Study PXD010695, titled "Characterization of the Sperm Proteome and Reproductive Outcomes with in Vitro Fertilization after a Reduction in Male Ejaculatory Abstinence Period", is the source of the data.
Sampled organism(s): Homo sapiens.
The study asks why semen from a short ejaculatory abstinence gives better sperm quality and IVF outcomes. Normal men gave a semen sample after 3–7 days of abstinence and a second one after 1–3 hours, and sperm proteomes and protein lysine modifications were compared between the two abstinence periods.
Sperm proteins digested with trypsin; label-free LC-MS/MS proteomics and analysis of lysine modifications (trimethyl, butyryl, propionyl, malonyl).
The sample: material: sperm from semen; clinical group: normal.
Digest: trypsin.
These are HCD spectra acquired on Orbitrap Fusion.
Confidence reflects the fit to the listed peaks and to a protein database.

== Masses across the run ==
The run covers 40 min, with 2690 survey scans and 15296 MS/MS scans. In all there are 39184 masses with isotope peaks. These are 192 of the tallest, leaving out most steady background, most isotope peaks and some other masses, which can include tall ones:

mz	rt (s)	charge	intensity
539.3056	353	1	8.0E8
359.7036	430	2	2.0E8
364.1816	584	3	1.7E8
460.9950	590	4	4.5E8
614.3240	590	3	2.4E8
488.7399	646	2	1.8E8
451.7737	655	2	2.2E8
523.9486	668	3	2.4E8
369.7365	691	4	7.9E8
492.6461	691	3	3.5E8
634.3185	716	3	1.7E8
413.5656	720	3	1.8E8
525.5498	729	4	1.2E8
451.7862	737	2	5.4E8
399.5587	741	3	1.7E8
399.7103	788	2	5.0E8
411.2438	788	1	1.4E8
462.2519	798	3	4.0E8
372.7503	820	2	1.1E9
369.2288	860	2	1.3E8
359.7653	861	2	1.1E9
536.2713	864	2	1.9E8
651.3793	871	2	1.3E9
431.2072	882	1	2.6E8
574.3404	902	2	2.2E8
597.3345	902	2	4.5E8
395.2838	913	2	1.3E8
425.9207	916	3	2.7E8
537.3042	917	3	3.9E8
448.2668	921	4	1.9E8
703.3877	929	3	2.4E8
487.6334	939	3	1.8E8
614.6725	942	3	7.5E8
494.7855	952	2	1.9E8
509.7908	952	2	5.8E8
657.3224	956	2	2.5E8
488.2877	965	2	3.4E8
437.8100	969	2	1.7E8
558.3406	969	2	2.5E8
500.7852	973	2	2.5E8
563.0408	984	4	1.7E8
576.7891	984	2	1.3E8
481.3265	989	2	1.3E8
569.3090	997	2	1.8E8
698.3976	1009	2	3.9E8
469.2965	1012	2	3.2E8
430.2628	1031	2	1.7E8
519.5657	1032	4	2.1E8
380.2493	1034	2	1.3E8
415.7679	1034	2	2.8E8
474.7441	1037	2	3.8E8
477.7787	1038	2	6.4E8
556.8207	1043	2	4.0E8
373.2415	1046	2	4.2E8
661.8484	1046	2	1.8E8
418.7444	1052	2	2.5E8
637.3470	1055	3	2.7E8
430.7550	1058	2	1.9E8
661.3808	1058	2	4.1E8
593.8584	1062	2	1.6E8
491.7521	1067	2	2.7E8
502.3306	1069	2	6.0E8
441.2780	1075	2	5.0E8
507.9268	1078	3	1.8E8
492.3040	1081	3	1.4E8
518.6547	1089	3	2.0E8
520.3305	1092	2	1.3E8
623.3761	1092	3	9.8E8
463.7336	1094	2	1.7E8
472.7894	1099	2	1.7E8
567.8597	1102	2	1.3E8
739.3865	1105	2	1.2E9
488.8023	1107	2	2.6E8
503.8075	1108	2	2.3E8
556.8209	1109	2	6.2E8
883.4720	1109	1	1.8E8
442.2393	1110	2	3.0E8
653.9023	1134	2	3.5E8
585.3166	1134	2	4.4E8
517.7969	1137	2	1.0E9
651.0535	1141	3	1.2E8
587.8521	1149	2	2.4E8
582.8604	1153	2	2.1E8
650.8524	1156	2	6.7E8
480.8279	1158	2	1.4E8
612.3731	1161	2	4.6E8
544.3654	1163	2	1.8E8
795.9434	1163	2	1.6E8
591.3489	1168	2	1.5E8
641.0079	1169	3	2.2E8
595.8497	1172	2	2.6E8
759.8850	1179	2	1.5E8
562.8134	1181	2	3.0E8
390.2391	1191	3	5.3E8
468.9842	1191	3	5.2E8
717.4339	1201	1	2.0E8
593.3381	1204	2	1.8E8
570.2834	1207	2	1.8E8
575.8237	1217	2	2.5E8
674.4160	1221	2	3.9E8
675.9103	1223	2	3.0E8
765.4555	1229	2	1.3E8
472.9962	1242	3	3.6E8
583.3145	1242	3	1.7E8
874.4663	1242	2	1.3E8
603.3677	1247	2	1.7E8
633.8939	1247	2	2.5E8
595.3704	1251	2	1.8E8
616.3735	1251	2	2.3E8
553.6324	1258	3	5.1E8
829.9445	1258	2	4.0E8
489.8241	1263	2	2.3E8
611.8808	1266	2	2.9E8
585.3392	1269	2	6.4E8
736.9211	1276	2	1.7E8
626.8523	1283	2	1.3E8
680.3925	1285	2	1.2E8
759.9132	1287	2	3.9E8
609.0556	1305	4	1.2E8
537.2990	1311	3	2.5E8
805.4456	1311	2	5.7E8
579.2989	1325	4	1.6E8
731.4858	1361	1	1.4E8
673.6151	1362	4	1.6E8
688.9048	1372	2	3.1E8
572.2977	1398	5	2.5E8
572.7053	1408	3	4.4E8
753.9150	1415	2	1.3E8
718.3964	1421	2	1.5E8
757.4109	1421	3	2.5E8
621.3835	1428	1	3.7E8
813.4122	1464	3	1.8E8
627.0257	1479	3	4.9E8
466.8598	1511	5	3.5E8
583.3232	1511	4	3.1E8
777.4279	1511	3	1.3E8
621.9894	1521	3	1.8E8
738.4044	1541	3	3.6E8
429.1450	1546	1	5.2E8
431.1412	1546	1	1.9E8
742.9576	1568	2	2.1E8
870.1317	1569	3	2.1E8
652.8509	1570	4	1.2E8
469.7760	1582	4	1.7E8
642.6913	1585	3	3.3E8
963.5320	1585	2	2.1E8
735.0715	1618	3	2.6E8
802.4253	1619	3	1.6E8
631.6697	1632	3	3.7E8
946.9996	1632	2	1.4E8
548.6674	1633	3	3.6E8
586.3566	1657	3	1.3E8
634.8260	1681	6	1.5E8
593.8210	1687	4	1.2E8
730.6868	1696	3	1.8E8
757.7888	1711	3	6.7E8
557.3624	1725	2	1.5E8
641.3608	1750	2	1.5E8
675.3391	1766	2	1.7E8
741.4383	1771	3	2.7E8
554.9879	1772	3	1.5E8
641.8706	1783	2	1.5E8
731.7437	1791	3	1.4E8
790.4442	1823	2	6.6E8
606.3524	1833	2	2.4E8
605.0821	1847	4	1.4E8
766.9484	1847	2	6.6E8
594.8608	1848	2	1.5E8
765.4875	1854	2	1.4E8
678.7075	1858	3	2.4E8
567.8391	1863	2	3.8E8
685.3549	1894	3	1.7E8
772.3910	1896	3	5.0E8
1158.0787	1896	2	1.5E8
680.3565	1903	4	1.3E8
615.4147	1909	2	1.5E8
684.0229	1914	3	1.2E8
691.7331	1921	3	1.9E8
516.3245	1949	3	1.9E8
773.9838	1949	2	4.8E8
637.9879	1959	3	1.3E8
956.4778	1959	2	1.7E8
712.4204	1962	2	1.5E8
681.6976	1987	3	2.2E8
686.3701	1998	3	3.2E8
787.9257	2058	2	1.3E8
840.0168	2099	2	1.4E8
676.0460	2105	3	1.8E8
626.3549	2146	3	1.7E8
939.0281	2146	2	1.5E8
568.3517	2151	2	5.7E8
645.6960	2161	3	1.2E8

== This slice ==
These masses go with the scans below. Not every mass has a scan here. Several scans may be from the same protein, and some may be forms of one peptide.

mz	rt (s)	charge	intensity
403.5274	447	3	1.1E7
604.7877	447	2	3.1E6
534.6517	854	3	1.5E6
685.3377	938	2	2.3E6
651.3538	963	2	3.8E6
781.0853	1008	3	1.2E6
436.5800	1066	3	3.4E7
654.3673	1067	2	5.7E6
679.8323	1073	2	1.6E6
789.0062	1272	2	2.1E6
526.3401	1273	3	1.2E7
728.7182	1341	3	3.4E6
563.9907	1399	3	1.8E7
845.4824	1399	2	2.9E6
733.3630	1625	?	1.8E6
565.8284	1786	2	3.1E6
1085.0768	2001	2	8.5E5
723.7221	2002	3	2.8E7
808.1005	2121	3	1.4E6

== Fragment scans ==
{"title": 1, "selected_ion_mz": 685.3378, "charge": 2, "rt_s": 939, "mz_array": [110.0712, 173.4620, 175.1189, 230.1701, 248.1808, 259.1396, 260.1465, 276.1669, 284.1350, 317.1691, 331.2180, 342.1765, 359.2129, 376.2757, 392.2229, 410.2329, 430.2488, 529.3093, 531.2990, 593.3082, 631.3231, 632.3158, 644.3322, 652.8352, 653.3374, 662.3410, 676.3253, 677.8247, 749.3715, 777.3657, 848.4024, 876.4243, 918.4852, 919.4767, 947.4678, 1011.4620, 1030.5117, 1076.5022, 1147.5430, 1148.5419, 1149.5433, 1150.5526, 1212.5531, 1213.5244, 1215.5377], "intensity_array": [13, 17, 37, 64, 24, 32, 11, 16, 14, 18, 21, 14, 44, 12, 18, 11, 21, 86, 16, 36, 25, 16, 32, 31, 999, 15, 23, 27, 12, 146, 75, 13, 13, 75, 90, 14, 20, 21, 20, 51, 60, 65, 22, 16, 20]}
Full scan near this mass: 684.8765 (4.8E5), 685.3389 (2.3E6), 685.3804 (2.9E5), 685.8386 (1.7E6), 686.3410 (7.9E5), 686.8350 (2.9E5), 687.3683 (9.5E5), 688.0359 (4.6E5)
Fragment annotation: 175.1189 [y1], 276.1669 [y2], 593.3082 [y5], 1011.4620 [y9], 359.2129 [b1], 430.2488 [b2], 531.2990 [b3], 662.3410 [b4], 777.3657 [b5], 848.4024 [b6], 947.4678 [b7], 259.1396 [y2-NH3], 529.3093 [y5-CH4SO], 876.4243 [y8-CH4SO], 644.3322 [b4-H2O], 1030.5117 [b8-CH4SO], 1076.5022 [b8-H2O], 331.2180 [a1], 749.3715 [a5], 919.4767 [a7], 653.3374 [p-CH4SO²⁺], 676.3253 [p-H2O²⁺], 230.1701 [intact tag]
Plausible peptides:
  (+229.16)-EATMDAVM(+15.99)TR: very strong
From: Cilia- and flagella-associated protein 45 (CFAP45, Q9UL16)

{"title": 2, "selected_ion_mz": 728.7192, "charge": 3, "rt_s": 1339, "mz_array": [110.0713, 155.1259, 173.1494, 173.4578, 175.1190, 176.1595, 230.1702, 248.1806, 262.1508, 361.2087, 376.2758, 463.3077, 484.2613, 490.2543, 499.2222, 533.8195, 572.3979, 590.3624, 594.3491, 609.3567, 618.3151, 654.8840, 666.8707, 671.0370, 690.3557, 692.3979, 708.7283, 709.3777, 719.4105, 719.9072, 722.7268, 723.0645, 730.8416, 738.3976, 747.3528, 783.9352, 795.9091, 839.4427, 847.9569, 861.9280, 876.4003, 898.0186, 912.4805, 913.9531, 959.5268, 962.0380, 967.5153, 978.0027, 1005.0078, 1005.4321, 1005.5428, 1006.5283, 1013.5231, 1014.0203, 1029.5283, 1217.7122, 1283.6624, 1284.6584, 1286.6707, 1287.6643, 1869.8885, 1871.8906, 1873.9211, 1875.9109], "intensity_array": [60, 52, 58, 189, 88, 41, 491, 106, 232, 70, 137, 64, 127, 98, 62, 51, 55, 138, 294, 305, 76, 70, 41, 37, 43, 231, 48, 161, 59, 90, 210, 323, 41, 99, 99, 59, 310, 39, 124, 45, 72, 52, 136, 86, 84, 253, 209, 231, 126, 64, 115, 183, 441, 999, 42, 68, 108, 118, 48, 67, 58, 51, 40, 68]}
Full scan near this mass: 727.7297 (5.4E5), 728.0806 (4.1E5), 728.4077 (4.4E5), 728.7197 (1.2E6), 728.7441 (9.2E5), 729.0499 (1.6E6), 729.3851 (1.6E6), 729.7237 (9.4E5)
Fragment annotation: 376.2758 [y1], 463.3077 [y2], 594.3491 [y3], 709.3777 [y4], 533.8195 [y5²⁺], 590.3624 [y6²⁺], 654.8840 [y7²⁺], 719.4105 [y8²⁺], 783.9352 [y9²⁺], 847.9569 [y10²⁺], 912.4805 [y11²⁺], 361.2087 [b1], 490.2543 [b2], 618.3151 [b3], 747.3528 [b4], 876.4003 [b5], 1005.4321 [b6], 738.3976 [b8²⁺], 795.9091 [b9²⁺], 839.4427 [y10-NH3²⁺], 722.7268 [p-H2O³⁺], 230.1702 [intact tag], 719.9072 [y8²⁺+i], 723.0645 [p-H2O³⁺+i]
Plausible peptides:
  (+229.16)-MEQEEELK(+229.16)DMSK(+229.16): very strong
From: Cilia- and flagella-associated protein 45 (CFAP45, Q9UL16)

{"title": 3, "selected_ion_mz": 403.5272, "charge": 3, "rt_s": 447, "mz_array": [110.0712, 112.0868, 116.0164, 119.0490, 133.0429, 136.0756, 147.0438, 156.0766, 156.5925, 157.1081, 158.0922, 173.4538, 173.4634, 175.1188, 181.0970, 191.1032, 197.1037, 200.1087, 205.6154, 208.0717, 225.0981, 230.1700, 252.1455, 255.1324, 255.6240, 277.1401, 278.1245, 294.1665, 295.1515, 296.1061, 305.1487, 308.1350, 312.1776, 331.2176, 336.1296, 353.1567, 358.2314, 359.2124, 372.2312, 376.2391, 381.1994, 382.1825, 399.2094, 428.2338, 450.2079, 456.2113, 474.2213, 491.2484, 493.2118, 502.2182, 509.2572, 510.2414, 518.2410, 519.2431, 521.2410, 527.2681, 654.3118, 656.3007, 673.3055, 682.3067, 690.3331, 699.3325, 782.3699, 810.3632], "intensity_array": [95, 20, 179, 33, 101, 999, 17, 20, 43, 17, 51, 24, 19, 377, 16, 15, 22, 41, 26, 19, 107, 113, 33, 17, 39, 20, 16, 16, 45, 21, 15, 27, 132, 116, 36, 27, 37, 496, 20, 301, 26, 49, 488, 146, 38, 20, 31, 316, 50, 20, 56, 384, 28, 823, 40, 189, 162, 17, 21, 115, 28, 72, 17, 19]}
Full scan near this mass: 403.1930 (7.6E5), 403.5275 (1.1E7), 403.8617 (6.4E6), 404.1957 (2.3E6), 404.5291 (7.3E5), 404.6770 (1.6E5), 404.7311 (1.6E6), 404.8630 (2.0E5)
Fragment annotation: 175.1188 [y1], 312.1776 [y2], 156.5925 [y2²⁺], 399.2094 [y3], 200.1087 [y3²⁺], 527.2681 [y4], 690.3331 [y5], 359.2124 [b1], 519.2431 [b2], 682.3067 [b3], 810.3632 [b4], 157.1081 [y1-H2O], 158.0922 [y1-NH3], 294.1665 [y2-H2O], 295.1515 [y2-NH3], 381.1994 [y3-H2O], 382.1825 [y3-NH3], 191.1032 [y3-H2O²⁺], 509.2572 [y4-H2O], 510.2414 [y4-NH3], 255.1324 [y4-H2O²⁺], 255.6240 [y4-NH3²⁺], 673.3055 [y5-NH3], 331.2176 [a1], 491.2484 [a2], 654.3118 [a3], 782.3699 [a4], 197.1037 [SH-CO internal], 225.0981 [SH internal], 353.1567 [QSH internal], 110.0712 [immonium H], 112.0868 [immonium R-NH3], 133.0429 [immonium C(cam)], 136.0756 [immonium Y], 230.1700 [intact tag]
Plausible peptides:
  (+229.16)-EC(+57.02)YQSHR: very strong
From: Programmed cell death 6-interacting protein (PDCD6IP, Q8WUM4)

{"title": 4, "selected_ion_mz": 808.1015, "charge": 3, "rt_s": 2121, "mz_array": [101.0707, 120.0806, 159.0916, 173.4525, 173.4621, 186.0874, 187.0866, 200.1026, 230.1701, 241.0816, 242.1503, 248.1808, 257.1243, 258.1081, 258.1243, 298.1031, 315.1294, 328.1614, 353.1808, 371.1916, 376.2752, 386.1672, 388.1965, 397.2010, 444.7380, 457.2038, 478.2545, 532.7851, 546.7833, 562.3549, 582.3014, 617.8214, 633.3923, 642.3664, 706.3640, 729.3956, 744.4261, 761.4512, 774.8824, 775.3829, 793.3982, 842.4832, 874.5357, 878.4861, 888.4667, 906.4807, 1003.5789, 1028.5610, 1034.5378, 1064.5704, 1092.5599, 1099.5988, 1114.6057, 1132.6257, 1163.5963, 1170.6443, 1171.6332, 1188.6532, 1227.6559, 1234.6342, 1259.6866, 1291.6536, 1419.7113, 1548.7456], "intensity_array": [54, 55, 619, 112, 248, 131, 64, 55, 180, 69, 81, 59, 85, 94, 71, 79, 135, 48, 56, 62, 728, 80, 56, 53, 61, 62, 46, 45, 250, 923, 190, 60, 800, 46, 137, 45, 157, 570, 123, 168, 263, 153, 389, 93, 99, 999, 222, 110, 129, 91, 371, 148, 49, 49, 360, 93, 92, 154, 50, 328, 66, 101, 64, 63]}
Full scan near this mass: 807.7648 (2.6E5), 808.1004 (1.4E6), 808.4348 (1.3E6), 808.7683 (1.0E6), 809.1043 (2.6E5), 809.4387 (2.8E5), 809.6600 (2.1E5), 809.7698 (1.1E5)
Fragment annotation: 376.2752 [y1], 562.3549 [y2], 633.3923 [y3], 761.4512 [y4], 874.5357 [y5], 1003.5789 [y6], 1188.6532 [y8], 1259.6866 [y9], 478.2545 [b2], 706.3640 [b4], 793.3982 [b5], 906.4807 [b6], 1092.5599 [b7], 1163.5963 [b8], 1234.6342 [b9], 1291.6536 [b10], 1419.7113 [b11], 1548.7456 [b12], 744.4261 [y4-NH3], 1114.6057 [y7-NH3], 1170.6443 [y8-H2O], 1171.6332 [y8-NH3], 642.3664 [b4-CH4SO], 729.3956 [b5-CH4SO], 775.3829 [b5-H2O], 842.4832 [b6-CH4SO], 888.4667 [b6-H2O], 1028.5610 [b7-CH4SO], 1099.5988 [b8-CH4SO], 1227.6559 [b10-CH4SO], 878.4861 [a6], 1064.5704 [a7], 186.0874 [GQ internal], 200.1026 [QA internal], 242.1503 [LQ internal], 257.1243 [AGQ internal], 258.1081 [QE internal], 258.1243 [WA internal], 315.1294 [GQE internal], 328.1614 [AAGQ internal], 353.1808 [QEL-H2O internal], 371.1916 [QEL internal], 386.1672 [AGQE internal], 101.0707 [immonium Q], 159.0916 [immonium W], 230.1701 [intact tag]
Plausible peptides:
  (+229.16)-TM(+15.99)LDSLWAAGQELQAWK(+229.16): very strong
From: Triokinase/FMN cyclase (TKFC, Q3LXA3)

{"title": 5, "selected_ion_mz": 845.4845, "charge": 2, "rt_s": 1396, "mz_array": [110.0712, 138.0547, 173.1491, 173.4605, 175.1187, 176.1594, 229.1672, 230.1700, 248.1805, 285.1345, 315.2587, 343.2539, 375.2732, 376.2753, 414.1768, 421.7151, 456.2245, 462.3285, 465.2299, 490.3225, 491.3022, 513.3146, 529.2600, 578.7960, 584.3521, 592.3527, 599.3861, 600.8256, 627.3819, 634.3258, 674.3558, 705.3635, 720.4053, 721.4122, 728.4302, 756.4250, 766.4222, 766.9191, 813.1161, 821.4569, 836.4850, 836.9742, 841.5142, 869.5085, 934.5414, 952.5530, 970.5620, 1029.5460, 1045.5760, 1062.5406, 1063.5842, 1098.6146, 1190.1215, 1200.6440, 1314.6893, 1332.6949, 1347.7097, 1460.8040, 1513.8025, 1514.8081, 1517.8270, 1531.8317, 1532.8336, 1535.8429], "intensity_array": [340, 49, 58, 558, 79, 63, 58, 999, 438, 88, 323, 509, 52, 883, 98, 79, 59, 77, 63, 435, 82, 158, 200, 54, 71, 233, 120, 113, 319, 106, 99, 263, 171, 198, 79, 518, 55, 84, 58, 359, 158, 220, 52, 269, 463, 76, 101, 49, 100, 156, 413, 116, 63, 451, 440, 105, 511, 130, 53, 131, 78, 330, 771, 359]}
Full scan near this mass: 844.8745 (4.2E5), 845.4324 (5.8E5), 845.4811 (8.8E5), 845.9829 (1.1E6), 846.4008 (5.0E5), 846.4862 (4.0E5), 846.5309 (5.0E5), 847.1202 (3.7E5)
Fragment annotation: 376.2753 [y1], 491.3022 [y2], 592.3527 [y3], 720.4053 [y4], 821.4569 [y5], 934.5414 [y6], 1063.5842 [y7], 1200.6440 [y8], 600.8256 [y8²⁺], 1347.7097 [y9], 674.3558 [y9²⁺], 343.2539 [b1], 490.3225 [b2], 627.3819 [b3], 756.4250 [b4], 869.5085 [b5], 970.5620 [b6], 1098.6146 [b7], 1314.6893 [b9], 1045.5760 [y7-H2O], 952.5530 [b6-H2O], 315.2587 [a1], 462.3285 [a2], 599.3861 [a3], 728.4302 [a4], 841.5142 [a5], 836.4850 [p-H2O²⁺], 836.9742 [p-NH3²⁺], 285.1345 [FH internal], 414.1768 [FHE internal], 110.0712 [immonium H], 230.1700 [intact tag]
Plausible peptides:
  (+229.16)-IFHELTQTDK(+229.16): very strong
From: C-1-tetrahydrofolate synthase, cytoplasmic (MTHFD1, P11586)

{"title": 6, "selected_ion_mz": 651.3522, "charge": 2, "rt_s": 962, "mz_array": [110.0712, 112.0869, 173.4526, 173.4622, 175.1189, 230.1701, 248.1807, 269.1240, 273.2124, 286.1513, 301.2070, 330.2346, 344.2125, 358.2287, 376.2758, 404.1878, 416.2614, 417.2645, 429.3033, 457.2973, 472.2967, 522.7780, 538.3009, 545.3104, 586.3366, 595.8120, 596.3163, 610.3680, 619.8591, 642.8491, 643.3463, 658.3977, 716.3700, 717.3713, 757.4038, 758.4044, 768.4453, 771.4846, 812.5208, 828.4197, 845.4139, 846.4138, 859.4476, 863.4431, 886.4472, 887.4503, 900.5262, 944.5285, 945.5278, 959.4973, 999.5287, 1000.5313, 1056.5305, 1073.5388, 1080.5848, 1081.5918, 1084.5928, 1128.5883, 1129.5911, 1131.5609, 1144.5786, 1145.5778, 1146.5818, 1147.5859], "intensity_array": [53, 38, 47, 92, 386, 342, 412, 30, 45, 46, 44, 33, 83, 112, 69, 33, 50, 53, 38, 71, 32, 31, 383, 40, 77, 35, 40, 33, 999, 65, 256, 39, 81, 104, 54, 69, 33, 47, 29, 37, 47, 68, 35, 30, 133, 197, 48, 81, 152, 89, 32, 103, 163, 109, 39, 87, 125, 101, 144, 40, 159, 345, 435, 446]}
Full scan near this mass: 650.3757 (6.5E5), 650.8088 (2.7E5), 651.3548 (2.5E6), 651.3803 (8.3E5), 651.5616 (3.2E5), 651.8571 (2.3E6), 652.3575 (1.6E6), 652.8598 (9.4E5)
Fragment annotation: 175.1189 [y1], 416.2614 [y3], 716.3700 [y6], 845.4139 [y7], 344.2125 [b1], 457.2973 [b2], 586.3366 [b3], 757.4038 [b5], 886.4472 [b6], 999.5287 [b7], 286.1513 [y2-NH3], 429.3033 [a2], 112.0869 [immonium R-NH3], 230.1701 [intact tag]
Plausible peptides:
  (+229.16)-NLEGNELQR: very strong
From: Alpha-(1,6)-fucosyltransferase (FUT8, Q9BYC5)

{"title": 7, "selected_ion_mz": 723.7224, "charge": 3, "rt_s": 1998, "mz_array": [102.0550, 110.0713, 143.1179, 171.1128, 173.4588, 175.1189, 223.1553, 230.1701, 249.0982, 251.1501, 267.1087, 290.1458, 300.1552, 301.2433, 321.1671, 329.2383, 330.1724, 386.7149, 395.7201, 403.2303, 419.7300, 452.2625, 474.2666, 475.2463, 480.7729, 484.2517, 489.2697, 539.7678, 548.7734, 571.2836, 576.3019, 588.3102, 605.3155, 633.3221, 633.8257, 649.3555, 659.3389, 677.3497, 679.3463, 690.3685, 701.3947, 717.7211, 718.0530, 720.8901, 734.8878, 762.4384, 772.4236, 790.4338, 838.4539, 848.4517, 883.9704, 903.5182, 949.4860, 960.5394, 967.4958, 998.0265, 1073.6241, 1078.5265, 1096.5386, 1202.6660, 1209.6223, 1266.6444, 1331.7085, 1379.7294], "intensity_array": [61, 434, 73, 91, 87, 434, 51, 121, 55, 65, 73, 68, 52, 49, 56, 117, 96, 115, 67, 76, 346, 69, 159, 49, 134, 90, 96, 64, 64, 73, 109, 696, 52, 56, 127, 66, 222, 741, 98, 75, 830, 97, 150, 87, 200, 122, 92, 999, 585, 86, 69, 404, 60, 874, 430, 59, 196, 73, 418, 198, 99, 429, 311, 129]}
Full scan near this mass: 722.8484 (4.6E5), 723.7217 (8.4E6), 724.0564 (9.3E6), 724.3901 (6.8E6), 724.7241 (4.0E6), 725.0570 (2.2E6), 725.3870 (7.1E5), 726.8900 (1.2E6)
Fragment annotation: 175.1189 [y1], 290.1458 [y2], 403.2303 [y3], 474.2666 [y4], 588.3102 [y5], 701.3947 [y6], 838.4539 [y7], 419.7300 [y7²⁺], 967.4958 [y8], 484.2517 [y8²⁺], 1096.5386 [y9], 548.7734 [y9²⁺], 1209.6223 [y10], 605.3155 [y10²⁺], 1266.6444 [y11], 633.8257 [y11²⁺], 1379.7294 [y12], 690.3685 [y12²⁺], 329.2383 [b1], 489.2697 [b2], 576.3019 [b3], 677.3497 [b4], 790.4338 [b5], 903.5182 [b6], 960.5394 [b7], 1073.6241 [b8], 1202.6660 [b9], 1331.7085 [b10], 734.8878 [b11²⁺], 848.4517 [b13²⁺], 883.9704 [b14²⁺], 998.0265 [b16²⁺], 571.2836 [y5-NH3], 949.4860 [y8-H2O], 475.2463 [y8-H2O²⁺], 1078.5265 [y9-H2O], 539.7678 [y9-H2O²⁺], 659.3389 [b4-H2O], 772.4236 [b5-H2O], 301.2433 [a1], 649.3555 [a4], 762.4384 [a5], 717.7211 [p-H2O³⁺], 718.0530 [p-NH3³⁺], 143.1179 [LG-CO internal], 171.1128 [LG internal], 223.1553 [HL-CO internal], 249.0982 [EH-H2O internal], 251.1501 [HL internal], 267.1087 [EH internal], 300.1552 [GLE internal], 102.0550 [immonium E], 110.0713 [immonium H], 230.1701 [intact tag]
Plausible peptides:
  (+229.16)-VC(+57.02)STLLGLEEHLNALDR: very strong
From: Triokinase/FMN cyclase (TKFC, Q3LXA3)

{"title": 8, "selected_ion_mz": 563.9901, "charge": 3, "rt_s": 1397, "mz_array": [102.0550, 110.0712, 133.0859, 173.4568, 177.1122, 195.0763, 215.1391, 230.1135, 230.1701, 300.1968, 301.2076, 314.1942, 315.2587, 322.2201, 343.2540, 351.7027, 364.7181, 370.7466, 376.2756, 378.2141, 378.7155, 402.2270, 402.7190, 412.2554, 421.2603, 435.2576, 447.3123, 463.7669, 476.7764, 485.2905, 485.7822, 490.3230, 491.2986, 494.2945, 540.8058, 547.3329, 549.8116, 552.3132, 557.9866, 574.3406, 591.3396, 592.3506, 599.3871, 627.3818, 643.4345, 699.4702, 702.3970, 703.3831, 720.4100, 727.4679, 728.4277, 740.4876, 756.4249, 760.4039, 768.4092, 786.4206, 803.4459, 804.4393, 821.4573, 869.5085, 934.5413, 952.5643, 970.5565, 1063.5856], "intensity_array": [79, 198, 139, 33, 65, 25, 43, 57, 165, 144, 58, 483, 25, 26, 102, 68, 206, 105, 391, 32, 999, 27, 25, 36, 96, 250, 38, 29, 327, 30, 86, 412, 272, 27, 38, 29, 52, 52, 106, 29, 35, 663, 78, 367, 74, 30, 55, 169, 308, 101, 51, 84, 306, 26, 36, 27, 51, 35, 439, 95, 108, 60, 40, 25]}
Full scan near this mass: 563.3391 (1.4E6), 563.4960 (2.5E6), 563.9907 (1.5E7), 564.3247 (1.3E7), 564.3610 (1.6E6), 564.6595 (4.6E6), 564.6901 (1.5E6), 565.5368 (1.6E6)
Same neutral mass as scan 5, at another charge and at about the same time. Recurring here: scan 5's b6, y1, y2, y3, y4, y5, y6 and y7.
Fragment annotation: 376.2756 [y1], 491.2986 [y2], 592.3506 [y3], 720.4100 [y4], 821.4573 [y5], 934.5413 [y6], 1063.5856 [y7], 343.2540 [b1], 490.3230 [b2], 627.3818 [b3], 314.1942 [b3²⁺], 756.4249 [b4], 378.7155 [b4²⁺], 869.5085 [b5], 435.2576 [b5²⁺], 970.5565 [b6], 485.7822 [b6²⁺], 549.8116 [b7²⁺], 574.3406 [y3-H2O], 702.3970 [y4-H2O], 703.3831 [y4-NH3], 351.7027 [y4-H2O²⁺], 803.4459 [y5-H2O], 402.2270 [y5-H2O²⁺], 402.7190 [y5-NH3²⁺], 476.7764 [b6-H2O²⁺], 540.8058 [b7-H2O²⁺], 315.2587 [a1], 599.3871 [a3], 728.4277 [a4], 557.9866 [p-H2O³⁺], 215.1391 [LT internal], 230.1135 [TQ internal], 102.0550 [immonium E], 110.0712 [immonium H], 230.1701 [intact tag]
Plausible peptides:
  (+229.16)-IFHELTQTDK(+229.16): very strong
From: C-1-tetrahydrofolate synthase, cytoplasmic (MTHFD1, P11586)

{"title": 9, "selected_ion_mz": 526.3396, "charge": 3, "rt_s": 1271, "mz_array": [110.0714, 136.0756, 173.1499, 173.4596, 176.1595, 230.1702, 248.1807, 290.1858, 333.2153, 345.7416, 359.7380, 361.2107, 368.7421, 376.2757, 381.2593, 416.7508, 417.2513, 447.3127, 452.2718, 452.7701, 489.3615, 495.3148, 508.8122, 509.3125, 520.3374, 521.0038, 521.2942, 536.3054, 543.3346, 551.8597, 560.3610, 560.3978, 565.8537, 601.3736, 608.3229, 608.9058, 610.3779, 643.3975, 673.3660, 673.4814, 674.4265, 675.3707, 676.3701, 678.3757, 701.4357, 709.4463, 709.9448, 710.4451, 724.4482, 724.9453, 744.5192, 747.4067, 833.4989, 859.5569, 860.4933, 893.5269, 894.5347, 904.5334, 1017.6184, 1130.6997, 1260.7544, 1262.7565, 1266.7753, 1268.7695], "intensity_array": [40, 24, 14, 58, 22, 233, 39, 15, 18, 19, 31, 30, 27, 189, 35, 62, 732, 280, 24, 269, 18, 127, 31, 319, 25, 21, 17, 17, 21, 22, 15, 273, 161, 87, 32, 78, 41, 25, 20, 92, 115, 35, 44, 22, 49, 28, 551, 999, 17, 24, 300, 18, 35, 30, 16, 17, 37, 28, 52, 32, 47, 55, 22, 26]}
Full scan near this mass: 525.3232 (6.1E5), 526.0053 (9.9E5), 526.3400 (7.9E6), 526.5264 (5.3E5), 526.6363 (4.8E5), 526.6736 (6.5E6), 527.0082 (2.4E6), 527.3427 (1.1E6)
Fragment annotation: 376.2757 [y1], 447.3127 [y2], 560.3978 [y3], 673.4814 [y4], 744.5192 [y5], 608.9058 [y7²⁺], 361.2107 [b1], 359.7380 [b2²⁺], 833.4989 [b3], 417.2513 [b3²⁺], 904.5334 [b4], 452.7701 [b4²⁺], 1017.6184 [b5], 509.3125 [b5²⁺], 1130.6997 [b6], 565.8537 [b6²⁺], 601.3736 [b7²⁺], 701.4357 [b2-NH3], 333.2153 [a1], 520.3374 [p-H2O³⁺], 230.1702 [intact tag]
Plausible peptides:
  (+229.16)-MK(+229.16)DAIIAK(+229.16): very strong
From: Programmed cell death 6-interacting protein (PDCD6IP, Q8WUM4)

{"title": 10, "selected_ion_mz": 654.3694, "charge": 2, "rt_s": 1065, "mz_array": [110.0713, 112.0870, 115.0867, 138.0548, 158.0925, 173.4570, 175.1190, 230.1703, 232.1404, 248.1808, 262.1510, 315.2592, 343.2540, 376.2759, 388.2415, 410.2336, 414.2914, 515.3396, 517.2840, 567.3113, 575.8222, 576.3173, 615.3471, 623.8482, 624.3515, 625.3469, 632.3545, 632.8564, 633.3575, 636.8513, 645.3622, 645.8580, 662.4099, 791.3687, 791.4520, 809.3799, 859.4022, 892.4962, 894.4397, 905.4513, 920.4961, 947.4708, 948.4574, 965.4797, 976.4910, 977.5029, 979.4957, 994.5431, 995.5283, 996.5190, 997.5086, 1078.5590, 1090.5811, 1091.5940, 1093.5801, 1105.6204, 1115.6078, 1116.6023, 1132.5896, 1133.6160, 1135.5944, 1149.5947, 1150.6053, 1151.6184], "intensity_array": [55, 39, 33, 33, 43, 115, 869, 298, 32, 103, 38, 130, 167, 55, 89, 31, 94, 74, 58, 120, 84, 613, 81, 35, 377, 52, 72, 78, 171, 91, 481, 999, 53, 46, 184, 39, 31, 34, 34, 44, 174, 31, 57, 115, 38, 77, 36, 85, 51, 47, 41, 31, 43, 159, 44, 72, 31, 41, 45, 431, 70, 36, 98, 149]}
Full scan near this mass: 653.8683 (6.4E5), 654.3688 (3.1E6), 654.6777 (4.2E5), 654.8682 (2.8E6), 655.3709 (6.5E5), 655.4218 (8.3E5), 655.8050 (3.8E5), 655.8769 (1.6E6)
Fragment annotation: 175.1190 [y1], 388.2415 [y3], 517.2840 [y4], 894.4397 [y7], 965.4797 [y8], 343.2540 [b1], 414.2914 [b2], 515.3396 [b3], 662.4099 [b4], 791.4520 [b5], 920.4961 [b6], 1133.6160 [b8], 567.3113 [b8²⁺], 158.0925 [y1-NH3], 947.4708 [y8-H2O], 948.4574 [y8-NH3], 1115.6078 [b8-H2O], 315.2592 [a1], 892.4962 [a6], 1105.6204 [a8], 645.3622 [p-H2O²⁺], 645.8580 [p-NH3²⁺], 112.0870 [immonium R-NH3], 230.1703 [intact tag], 1116.6023 [b8-H2O+i]
Plausible peptides:
  (+229.16)-IATFEEGRR: very strong
From: Cilia- and flagella-associated protein 45 (CFAP45, Q9UL16)

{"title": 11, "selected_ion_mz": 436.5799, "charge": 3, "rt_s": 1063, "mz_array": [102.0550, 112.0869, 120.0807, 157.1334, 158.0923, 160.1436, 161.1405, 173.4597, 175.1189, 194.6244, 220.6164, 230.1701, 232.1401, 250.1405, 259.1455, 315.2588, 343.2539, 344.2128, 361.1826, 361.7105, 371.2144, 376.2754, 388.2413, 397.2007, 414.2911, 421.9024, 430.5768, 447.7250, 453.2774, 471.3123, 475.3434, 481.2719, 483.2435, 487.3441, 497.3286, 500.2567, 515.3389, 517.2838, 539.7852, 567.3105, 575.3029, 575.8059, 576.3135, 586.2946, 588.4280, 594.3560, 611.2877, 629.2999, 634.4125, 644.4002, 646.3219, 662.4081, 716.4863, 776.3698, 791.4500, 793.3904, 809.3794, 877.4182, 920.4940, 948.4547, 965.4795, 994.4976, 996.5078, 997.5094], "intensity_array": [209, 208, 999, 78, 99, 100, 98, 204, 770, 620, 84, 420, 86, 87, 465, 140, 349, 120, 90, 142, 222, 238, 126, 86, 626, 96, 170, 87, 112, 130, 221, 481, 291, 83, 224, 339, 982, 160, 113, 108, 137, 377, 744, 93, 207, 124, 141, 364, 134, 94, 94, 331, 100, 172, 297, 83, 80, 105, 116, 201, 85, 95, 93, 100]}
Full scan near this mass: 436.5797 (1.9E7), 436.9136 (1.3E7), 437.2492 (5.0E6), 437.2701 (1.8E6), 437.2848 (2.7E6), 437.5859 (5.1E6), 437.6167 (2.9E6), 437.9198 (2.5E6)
The same neutral mass as scan 10, in a different charge state and at about the same time. Shared peaks include that scan's b4, b5, b6, b8²⁺, y1, y3, y4 and y8.
Fragment annotation: 175.1189 [y1], 388.2413 [y3], 194.6244 [y3²⁺], 517.2838 [y4], 259.1455 [y4²⁺], 646.3219 [y5], 793.3904 [y6], 397.2007 [y6²⁺], 447.7250 [y7²⁺], 965.4795 [y8], 483.2435 [y8²⁺], 343.2539 [b1], 414.2911 [b2], 515.3389 [b3], 662.4081 [b4], 791.4500 [b5], 920.4940 [b6], 567.3105 [b8²⁺], 158.0923 [y1-NH3], 371.2144 [y3-NH3], 500.2567 [y4-NH3], 250.1405 [y4-H2O²⁺], 629.2999 [y5-NH3], 776.3698 [y6-NH3], 877.4182 [y7-NH3], 948.4547 [y8-NH3], 497.3286 [b3-H2O], 644.4002 [b4-H2O], 315.2588 [a1], 487.3441 [a3], 634.4125 [a4], 430.5768 [p-H2O³⁺], 102.0550 [immonium E], 112.0869 [immonium R-NH3], 120.0807 [immonium F], 230.1701 [intact tag]
Plausible peptides:
  (+229.16)-IATFEEGRR: very strong
From: Cilia- and flagella-associated protein 45 (CFAP45, Q9UL16)

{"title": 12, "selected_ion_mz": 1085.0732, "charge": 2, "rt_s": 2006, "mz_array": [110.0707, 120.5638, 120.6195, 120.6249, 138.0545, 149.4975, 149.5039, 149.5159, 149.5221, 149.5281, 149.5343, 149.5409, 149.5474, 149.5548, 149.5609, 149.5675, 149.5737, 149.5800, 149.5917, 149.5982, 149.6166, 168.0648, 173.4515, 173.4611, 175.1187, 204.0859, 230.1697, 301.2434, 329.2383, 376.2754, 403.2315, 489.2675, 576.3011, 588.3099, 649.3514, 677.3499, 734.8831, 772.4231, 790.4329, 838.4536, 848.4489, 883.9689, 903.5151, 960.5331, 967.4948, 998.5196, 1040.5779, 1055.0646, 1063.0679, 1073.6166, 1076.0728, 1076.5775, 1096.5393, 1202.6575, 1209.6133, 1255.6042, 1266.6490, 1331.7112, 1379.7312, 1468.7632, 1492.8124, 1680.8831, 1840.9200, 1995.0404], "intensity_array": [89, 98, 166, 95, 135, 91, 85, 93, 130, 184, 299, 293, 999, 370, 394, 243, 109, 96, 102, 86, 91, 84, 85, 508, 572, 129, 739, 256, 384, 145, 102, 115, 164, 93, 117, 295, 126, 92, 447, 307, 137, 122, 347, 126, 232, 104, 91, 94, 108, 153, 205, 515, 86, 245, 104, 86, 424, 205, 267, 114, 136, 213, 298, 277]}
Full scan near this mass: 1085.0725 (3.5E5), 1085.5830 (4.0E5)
Same neutral mass as scan 7, at another charge and at about the same time. Shared peaks include scan 7's y3, y5, y7, y8, y9, y10, y11 and y12.
Fragment annotation: 175.1187 [y1], 403.2315 [y3], 588.3099 [y5], 838.4536 [y7], 967.4948 [y8], 1096.5393 [y9], 1209.6133 [y10], 1266.6490 [y11], 1379.7312 [y12], 1492.8124 [y13], 1680.8831 [y15], 1840.9200 [y16], 329.2383 [b1], 489.2675 [b2], 576.3011 [b3], 677.3499 [b4], 790.4329 [b5], 903.5151 [b6], 960.5331 [b7], 1073.6166 [b8], 1202.6575 [b9], 1331.7112 [b10], 1468.7632 [b11], 734.8831 [b11²⁺], 848.4489 [b13²⁺], 883.9689 [b14²⁺], 1995.0404 [b16], 772.4231 [b5-H2O], 301.2434 [a1], 649.3514 [a4], 1076.0728 [p-H2O²⁺], 1076.5775 [p-NH3²⁺], 110.0707 [immonium H], 230.1697 [intact tag]
Plausible peptides:
  (+229.16)-VC(+57.02)STLLGLEEHLNALDR: strong
From: Triokinase/FMN cyclase (TKFC, Q3LXA3)

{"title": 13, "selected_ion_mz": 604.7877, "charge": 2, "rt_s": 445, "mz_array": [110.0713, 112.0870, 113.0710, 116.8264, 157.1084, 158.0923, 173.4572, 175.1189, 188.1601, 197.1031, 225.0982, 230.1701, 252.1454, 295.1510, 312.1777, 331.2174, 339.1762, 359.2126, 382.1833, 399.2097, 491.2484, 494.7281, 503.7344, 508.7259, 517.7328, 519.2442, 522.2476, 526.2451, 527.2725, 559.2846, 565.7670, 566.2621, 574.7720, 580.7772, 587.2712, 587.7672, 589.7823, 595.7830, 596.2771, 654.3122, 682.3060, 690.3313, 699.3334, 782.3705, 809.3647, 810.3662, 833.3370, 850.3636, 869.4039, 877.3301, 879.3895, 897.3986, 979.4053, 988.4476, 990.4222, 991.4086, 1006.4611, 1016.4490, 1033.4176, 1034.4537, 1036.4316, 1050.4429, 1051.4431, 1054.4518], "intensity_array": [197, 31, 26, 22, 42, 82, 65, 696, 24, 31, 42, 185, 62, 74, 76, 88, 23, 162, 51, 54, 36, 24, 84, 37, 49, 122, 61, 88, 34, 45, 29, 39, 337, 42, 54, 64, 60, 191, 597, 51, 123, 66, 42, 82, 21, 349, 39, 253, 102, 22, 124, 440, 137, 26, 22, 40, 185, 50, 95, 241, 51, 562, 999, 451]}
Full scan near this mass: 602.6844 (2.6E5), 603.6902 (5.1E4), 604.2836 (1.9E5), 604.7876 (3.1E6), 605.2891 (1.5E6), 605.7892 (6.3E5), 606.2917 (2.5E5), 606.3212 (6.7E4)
The same neutral mass as scan 3, at another charge and at about the same time. The peaks in common include that scan's b2, b3, b4, y1, y2, y3, y4 and y5.
Fragment annotation: 175.1189 [y1], 312.1777 [y2], 399.2097 [y3], 527.2725 [y4], 690.3313 [y5], 850.3636 [y6], 359.2126 [b1], 519.2442 [b2], 682.3060 [b3], 810.3662 [b4], 897.3986 [b5], 1034.4537 [b6], 517.7328 [b6²⁺], 157.1084 [y1-H2O], 158.0923 [y1-NH3], 295.1510 [y2-NH3], 382.1833 [y3-NH3], 833.3370 [y6-NH3], 879.3895 [b5-H2O], 1016.4490 [b6-H2O], 508.7259 [b6-H2O²⁺], 331.2174 [a1], 491.2484 [a2], 654.3122 [a3], 782.3705 [a4], 869.4039 [a5], 1006.4611 [a6], 595.7830 [p-H2O²⁺], 596.2771 [p-NH3²⁺], 197.1031 [SH-CO internal], 225.0982 [SH internal], 110.0713 [immonium H], 112.0870 [immonium R-NH3], 230.1701 [intact tag]
Plausible peptides:
  (+229.16)-EC(+57.02)YQSHR: very strong
From: Programmed cell death 6-interacting protein (PDCD6IP, Q8WUM4)

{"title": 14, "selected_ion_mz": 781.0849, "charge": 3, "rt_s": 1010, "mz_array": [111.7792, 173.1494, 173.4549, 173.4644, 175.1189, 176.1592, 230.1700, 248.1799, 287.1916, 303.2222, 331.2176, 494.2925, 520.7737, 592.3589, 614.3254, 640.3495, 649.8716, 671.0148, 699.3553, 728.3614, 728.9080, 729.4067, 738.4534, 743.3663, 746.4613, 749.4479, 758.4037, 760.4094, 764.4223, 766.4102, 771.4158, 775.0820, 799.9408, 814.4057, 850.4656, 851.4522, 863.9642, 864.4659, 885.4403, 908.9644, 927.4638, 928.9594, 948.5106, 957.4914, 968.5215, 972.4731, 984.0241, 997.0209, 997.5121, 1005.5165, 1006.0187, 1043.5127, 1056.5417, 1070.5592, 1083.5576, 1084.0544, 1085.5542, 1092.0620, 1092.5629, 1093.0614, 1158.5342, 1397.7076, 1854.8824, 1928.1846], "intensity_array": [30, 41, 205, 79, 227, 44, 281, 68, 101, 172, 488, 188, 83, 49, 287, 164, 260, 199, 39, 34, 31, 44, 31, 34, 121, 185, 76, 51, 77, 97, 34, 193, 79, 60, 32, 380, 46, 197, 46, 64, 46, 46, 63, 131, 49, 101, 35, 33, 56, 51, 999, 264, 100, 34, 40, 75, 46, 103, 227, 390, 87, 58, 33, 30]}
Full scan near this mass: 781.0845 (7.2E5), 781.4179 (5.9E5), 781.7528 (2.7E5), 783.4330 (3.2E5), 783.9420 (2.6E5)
Fragment annotation: 175.1189 [y1], 614.3254 [y6], 743.3663 [y7], 814.4057 [y8], 885.4403 [y9], 972.4731 [y10], 1043.5127 [y11], 1158.5342 [y12], 758.4037 [y13²⁺], 851.4522 [y15²⁺], 908.9644 [y16²⁺], 957.4914 [y17²⁺], 1006.0187 [y18²⁺], 671.0148 [y18³⁺], 331.2176 [b1], 640.3495 [b4], 592.3589 [b7²⁺], 649.8716 [b8²⁺], 728.9080 [b10²⁺], 764.4223 [b11²⁺], 799.9408 [b12²⁺], 864.4659 [b13²⁺], 948.5106 [b15²⁺], 984.0241 [b16²⁺], 997.0209 [y18-H2O²⁺], 997.5121 [y18-NH3²⁺], 303.2222 [a1], 775.0820 [p-H2O³⁺], 230.1700 [intact tag], 729.4067 [b10²⁺+i]
Plausible peptides:
  (+229.16)-TPPDSVK(+229.16)DASAAEPAAAER: very strong
From: Zinc finger HIT domain-containing protein 2 (ZNHIT2, Q9UHR6)

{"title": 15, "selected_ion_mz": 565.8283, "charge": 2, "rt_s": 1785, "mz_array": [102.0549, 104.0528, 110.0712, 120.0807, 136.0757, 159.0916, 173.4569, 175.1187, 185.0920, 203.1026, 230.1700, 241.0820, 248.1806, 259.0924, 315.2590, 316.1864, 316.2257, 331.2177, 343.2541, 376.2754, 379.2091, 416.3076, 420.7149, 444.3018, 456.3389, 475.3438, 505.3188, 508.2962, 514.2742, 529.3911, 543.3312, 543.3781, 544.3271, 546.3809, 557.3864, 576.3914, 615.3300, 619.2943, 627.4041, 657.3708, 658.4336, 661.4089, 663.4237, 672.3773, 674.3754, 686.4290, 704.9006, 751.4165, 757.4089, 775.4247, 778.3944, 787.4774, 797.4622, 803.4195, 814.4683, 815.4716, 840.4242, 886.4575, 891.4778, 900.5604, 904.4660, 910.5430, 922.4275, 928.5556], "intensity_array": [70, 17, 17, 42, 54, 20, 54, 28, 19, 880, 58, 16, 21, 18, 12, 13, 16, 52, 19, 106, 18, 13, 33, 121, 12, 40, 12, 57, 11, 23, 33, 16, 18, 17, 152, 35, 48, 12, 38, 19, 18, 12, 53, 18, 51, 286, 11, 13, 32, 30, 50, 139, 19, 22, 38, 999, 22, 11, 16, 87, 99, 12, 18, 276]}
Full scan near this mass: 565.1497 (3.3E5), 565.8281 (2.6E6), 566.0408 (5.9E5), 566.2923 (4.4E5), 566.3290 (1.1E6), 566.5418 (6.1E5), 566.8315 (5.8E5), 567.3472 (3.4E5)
Fragment annotation: 203.1026 [y2], 316.1864 [y3], 331.2177 [b1], 444.3018 [b2], 557.3864 [b3], 686.4290 [b4], 815.4716 [b5], 928.5556 [b6], 185.0920 [y2-H2O], 797.4622 [b5-H2O], 910.5430 [b6-H2O], 416.3076 [a2], 529.3911 [a3], 658.4336 [a4], 787.4774 [a5], 900.5604 [a6], 241.0820 [EE-H2O internal], 259.0924 [EE internal], 102.0549 [immonium E], 230.1700 [intact tag]
Plausible peptides:
  (+229.16)-TLIEELPS: very strong
From: Zinc finger HIT domain-containing protein 2 (ZNHIT2, Q9UHR6)

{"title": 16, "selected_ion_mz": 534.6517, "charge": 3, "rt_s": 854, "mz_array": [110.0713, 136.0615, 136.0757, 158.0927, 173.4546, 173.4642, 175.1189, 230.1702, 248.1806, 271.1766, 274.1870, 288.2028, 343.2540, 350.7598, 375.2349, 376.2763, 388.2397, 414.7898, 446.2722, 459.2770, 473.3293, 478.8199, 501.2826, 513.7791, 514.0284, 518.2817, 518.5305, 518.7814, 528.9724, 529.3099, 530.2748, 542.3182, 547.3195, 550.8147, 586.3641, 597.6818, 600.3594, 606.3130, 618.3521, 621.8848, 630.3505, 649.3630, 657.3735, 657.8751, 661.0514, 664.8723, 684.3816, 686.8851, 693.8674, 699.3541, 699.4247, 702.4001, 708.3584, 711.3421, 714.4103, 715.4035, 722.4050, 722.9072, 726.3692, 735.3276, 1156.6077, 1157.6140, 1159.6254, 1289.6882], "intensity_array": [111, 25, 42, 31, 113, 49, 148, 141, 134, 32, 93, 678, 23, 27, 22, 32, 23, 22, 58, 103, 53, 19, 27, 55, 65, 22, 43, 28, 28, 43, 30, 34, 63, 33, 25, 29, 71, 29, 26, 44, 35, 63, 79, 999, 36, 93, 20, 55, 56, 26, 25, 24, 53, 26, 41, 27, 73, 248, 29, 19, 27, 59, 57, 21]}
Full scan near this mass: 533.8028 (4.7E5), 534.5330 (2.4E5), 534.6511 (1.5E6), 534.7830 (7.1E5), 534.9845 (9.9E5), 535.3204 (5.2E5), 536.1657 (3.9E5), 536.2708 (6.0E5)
Fragment annotation: 175.1189 [y1], 288.2028 [y2], 630.3505 [y8²⁺], 343.2540 [b1], 350.7598 [b2²⁺], 414.7898 [b3²⁺], 478.8199 [b4²⁺], 600.3594 [b6²⁺], 657.8751 [b7²⁺], 714.4103 [b8²⁺], 158.0927 [y1-NH3], 271.1766 [y2-NH3], 649.3630 [b7-NH3²⁺], 528.9724 [p-NH3³⁺], 230.1702 [intact tag], 529.3099 [p-NH3³⁺+i]
Plausible peptides:
  (+229.16)-LK(+229.16)QQNEDLR: very strong
From: Alpha-(1,6)-fucosyltransferase (FUT8, Q9BYC5)

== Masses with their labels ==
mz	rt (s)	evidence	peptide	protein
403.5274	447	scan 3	(+229.16)-EC(+57.02)YQSHR	PDCD6IP
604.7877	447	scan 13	(+229.16)-EC(+57.02)YQSHR	PDCD6IP
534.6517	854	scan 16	(+229.16)-LK(+229.16)QQNEDLR	FUT8
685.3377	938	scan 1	(+229.16)-EATMDAVM(+15.99)TR	CFAP45
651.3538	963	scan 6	(+229.16)-NLEGNELQR	FUT8
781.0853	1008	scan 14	(+229.16)-TPPDSVK(+229.16)DASAAEPAAAER	ZNHIT2
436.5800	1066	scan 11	(+229.16)-IATFEEGRR	CFAP45
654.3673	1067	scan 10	(+229.16)-IATFEEGRR	CFAP45
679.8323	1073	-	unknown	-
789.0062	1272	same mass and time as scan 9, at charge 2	(+229.16)-MK(+229.16)DAIIAK(+229.16)	PDCD6IP
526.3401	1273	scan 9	(+229.16)-MK(+229.16)DAIIAK(+229.16)	PDCD6IP
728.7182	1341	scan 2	(+229.16)-MEQEEELK(+229.16)DMSK(+229.16)	CFAP45
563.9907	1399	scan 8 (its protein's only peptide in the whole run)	(+229.16)-IFHELTQTDK(+229.16)	MTHFD1 (rests on one peptide)
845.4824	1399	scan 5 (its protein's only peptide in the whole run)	(+229.16)-IFHELTQTDK(+229.16)	MTHFD1 (rests on one peptide)
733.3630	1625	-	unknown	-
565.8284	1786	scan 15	(+229.16)-TLIEELPS	ZNHIT2
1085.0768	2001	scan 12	(+229.16)-VC(+57.02)STLLGLEEHLNALDR	TKFC
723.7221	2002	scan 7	(+229.16)-VC(+57.02)STLLGLEEHLNALDR	TKFC
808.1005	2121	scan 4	(+229.16)-TM(+15.99)LDSLWAAGQELQAWK(+229.16)	TKFC

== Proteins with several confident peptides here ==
- Scans 1, 2, 10 and 11: 3 peptides of Cilia- and flagella-associated protein 45 (CFAP45, Q9UL16). These scans cover residues 136-145, 185-196 and 494-502 of its 551 residues.
- Scans 3, 9 and 13: 2 peptides of Programmed cell death 6-interacting protein (PDCD6IP, Q8WUM4). These scans cover residues 208-215 and 511-517 of its 868 residues.
- Scans 4, 7 and 12: 2 peptides of Triokinase/FMN cyclase (TKFC, Q3LXA3). These scans cover residues 381-397 and 494-510 of its 575 residues.
- Scans 6 and 16: 2 peptides of Alpha-(1,6)-fucosyltransferase (FUT8, Q9BYC5). These scans cover residues 53-61 and 139-147 of its 575 residues.
- Scans 14 and 15: 2 peptides of Zinc finger HIT domain-containing protein 2 (ZNHIT2, Q9UHR6). These scans cover residues 161-179 and 396-403 of its 403 residues.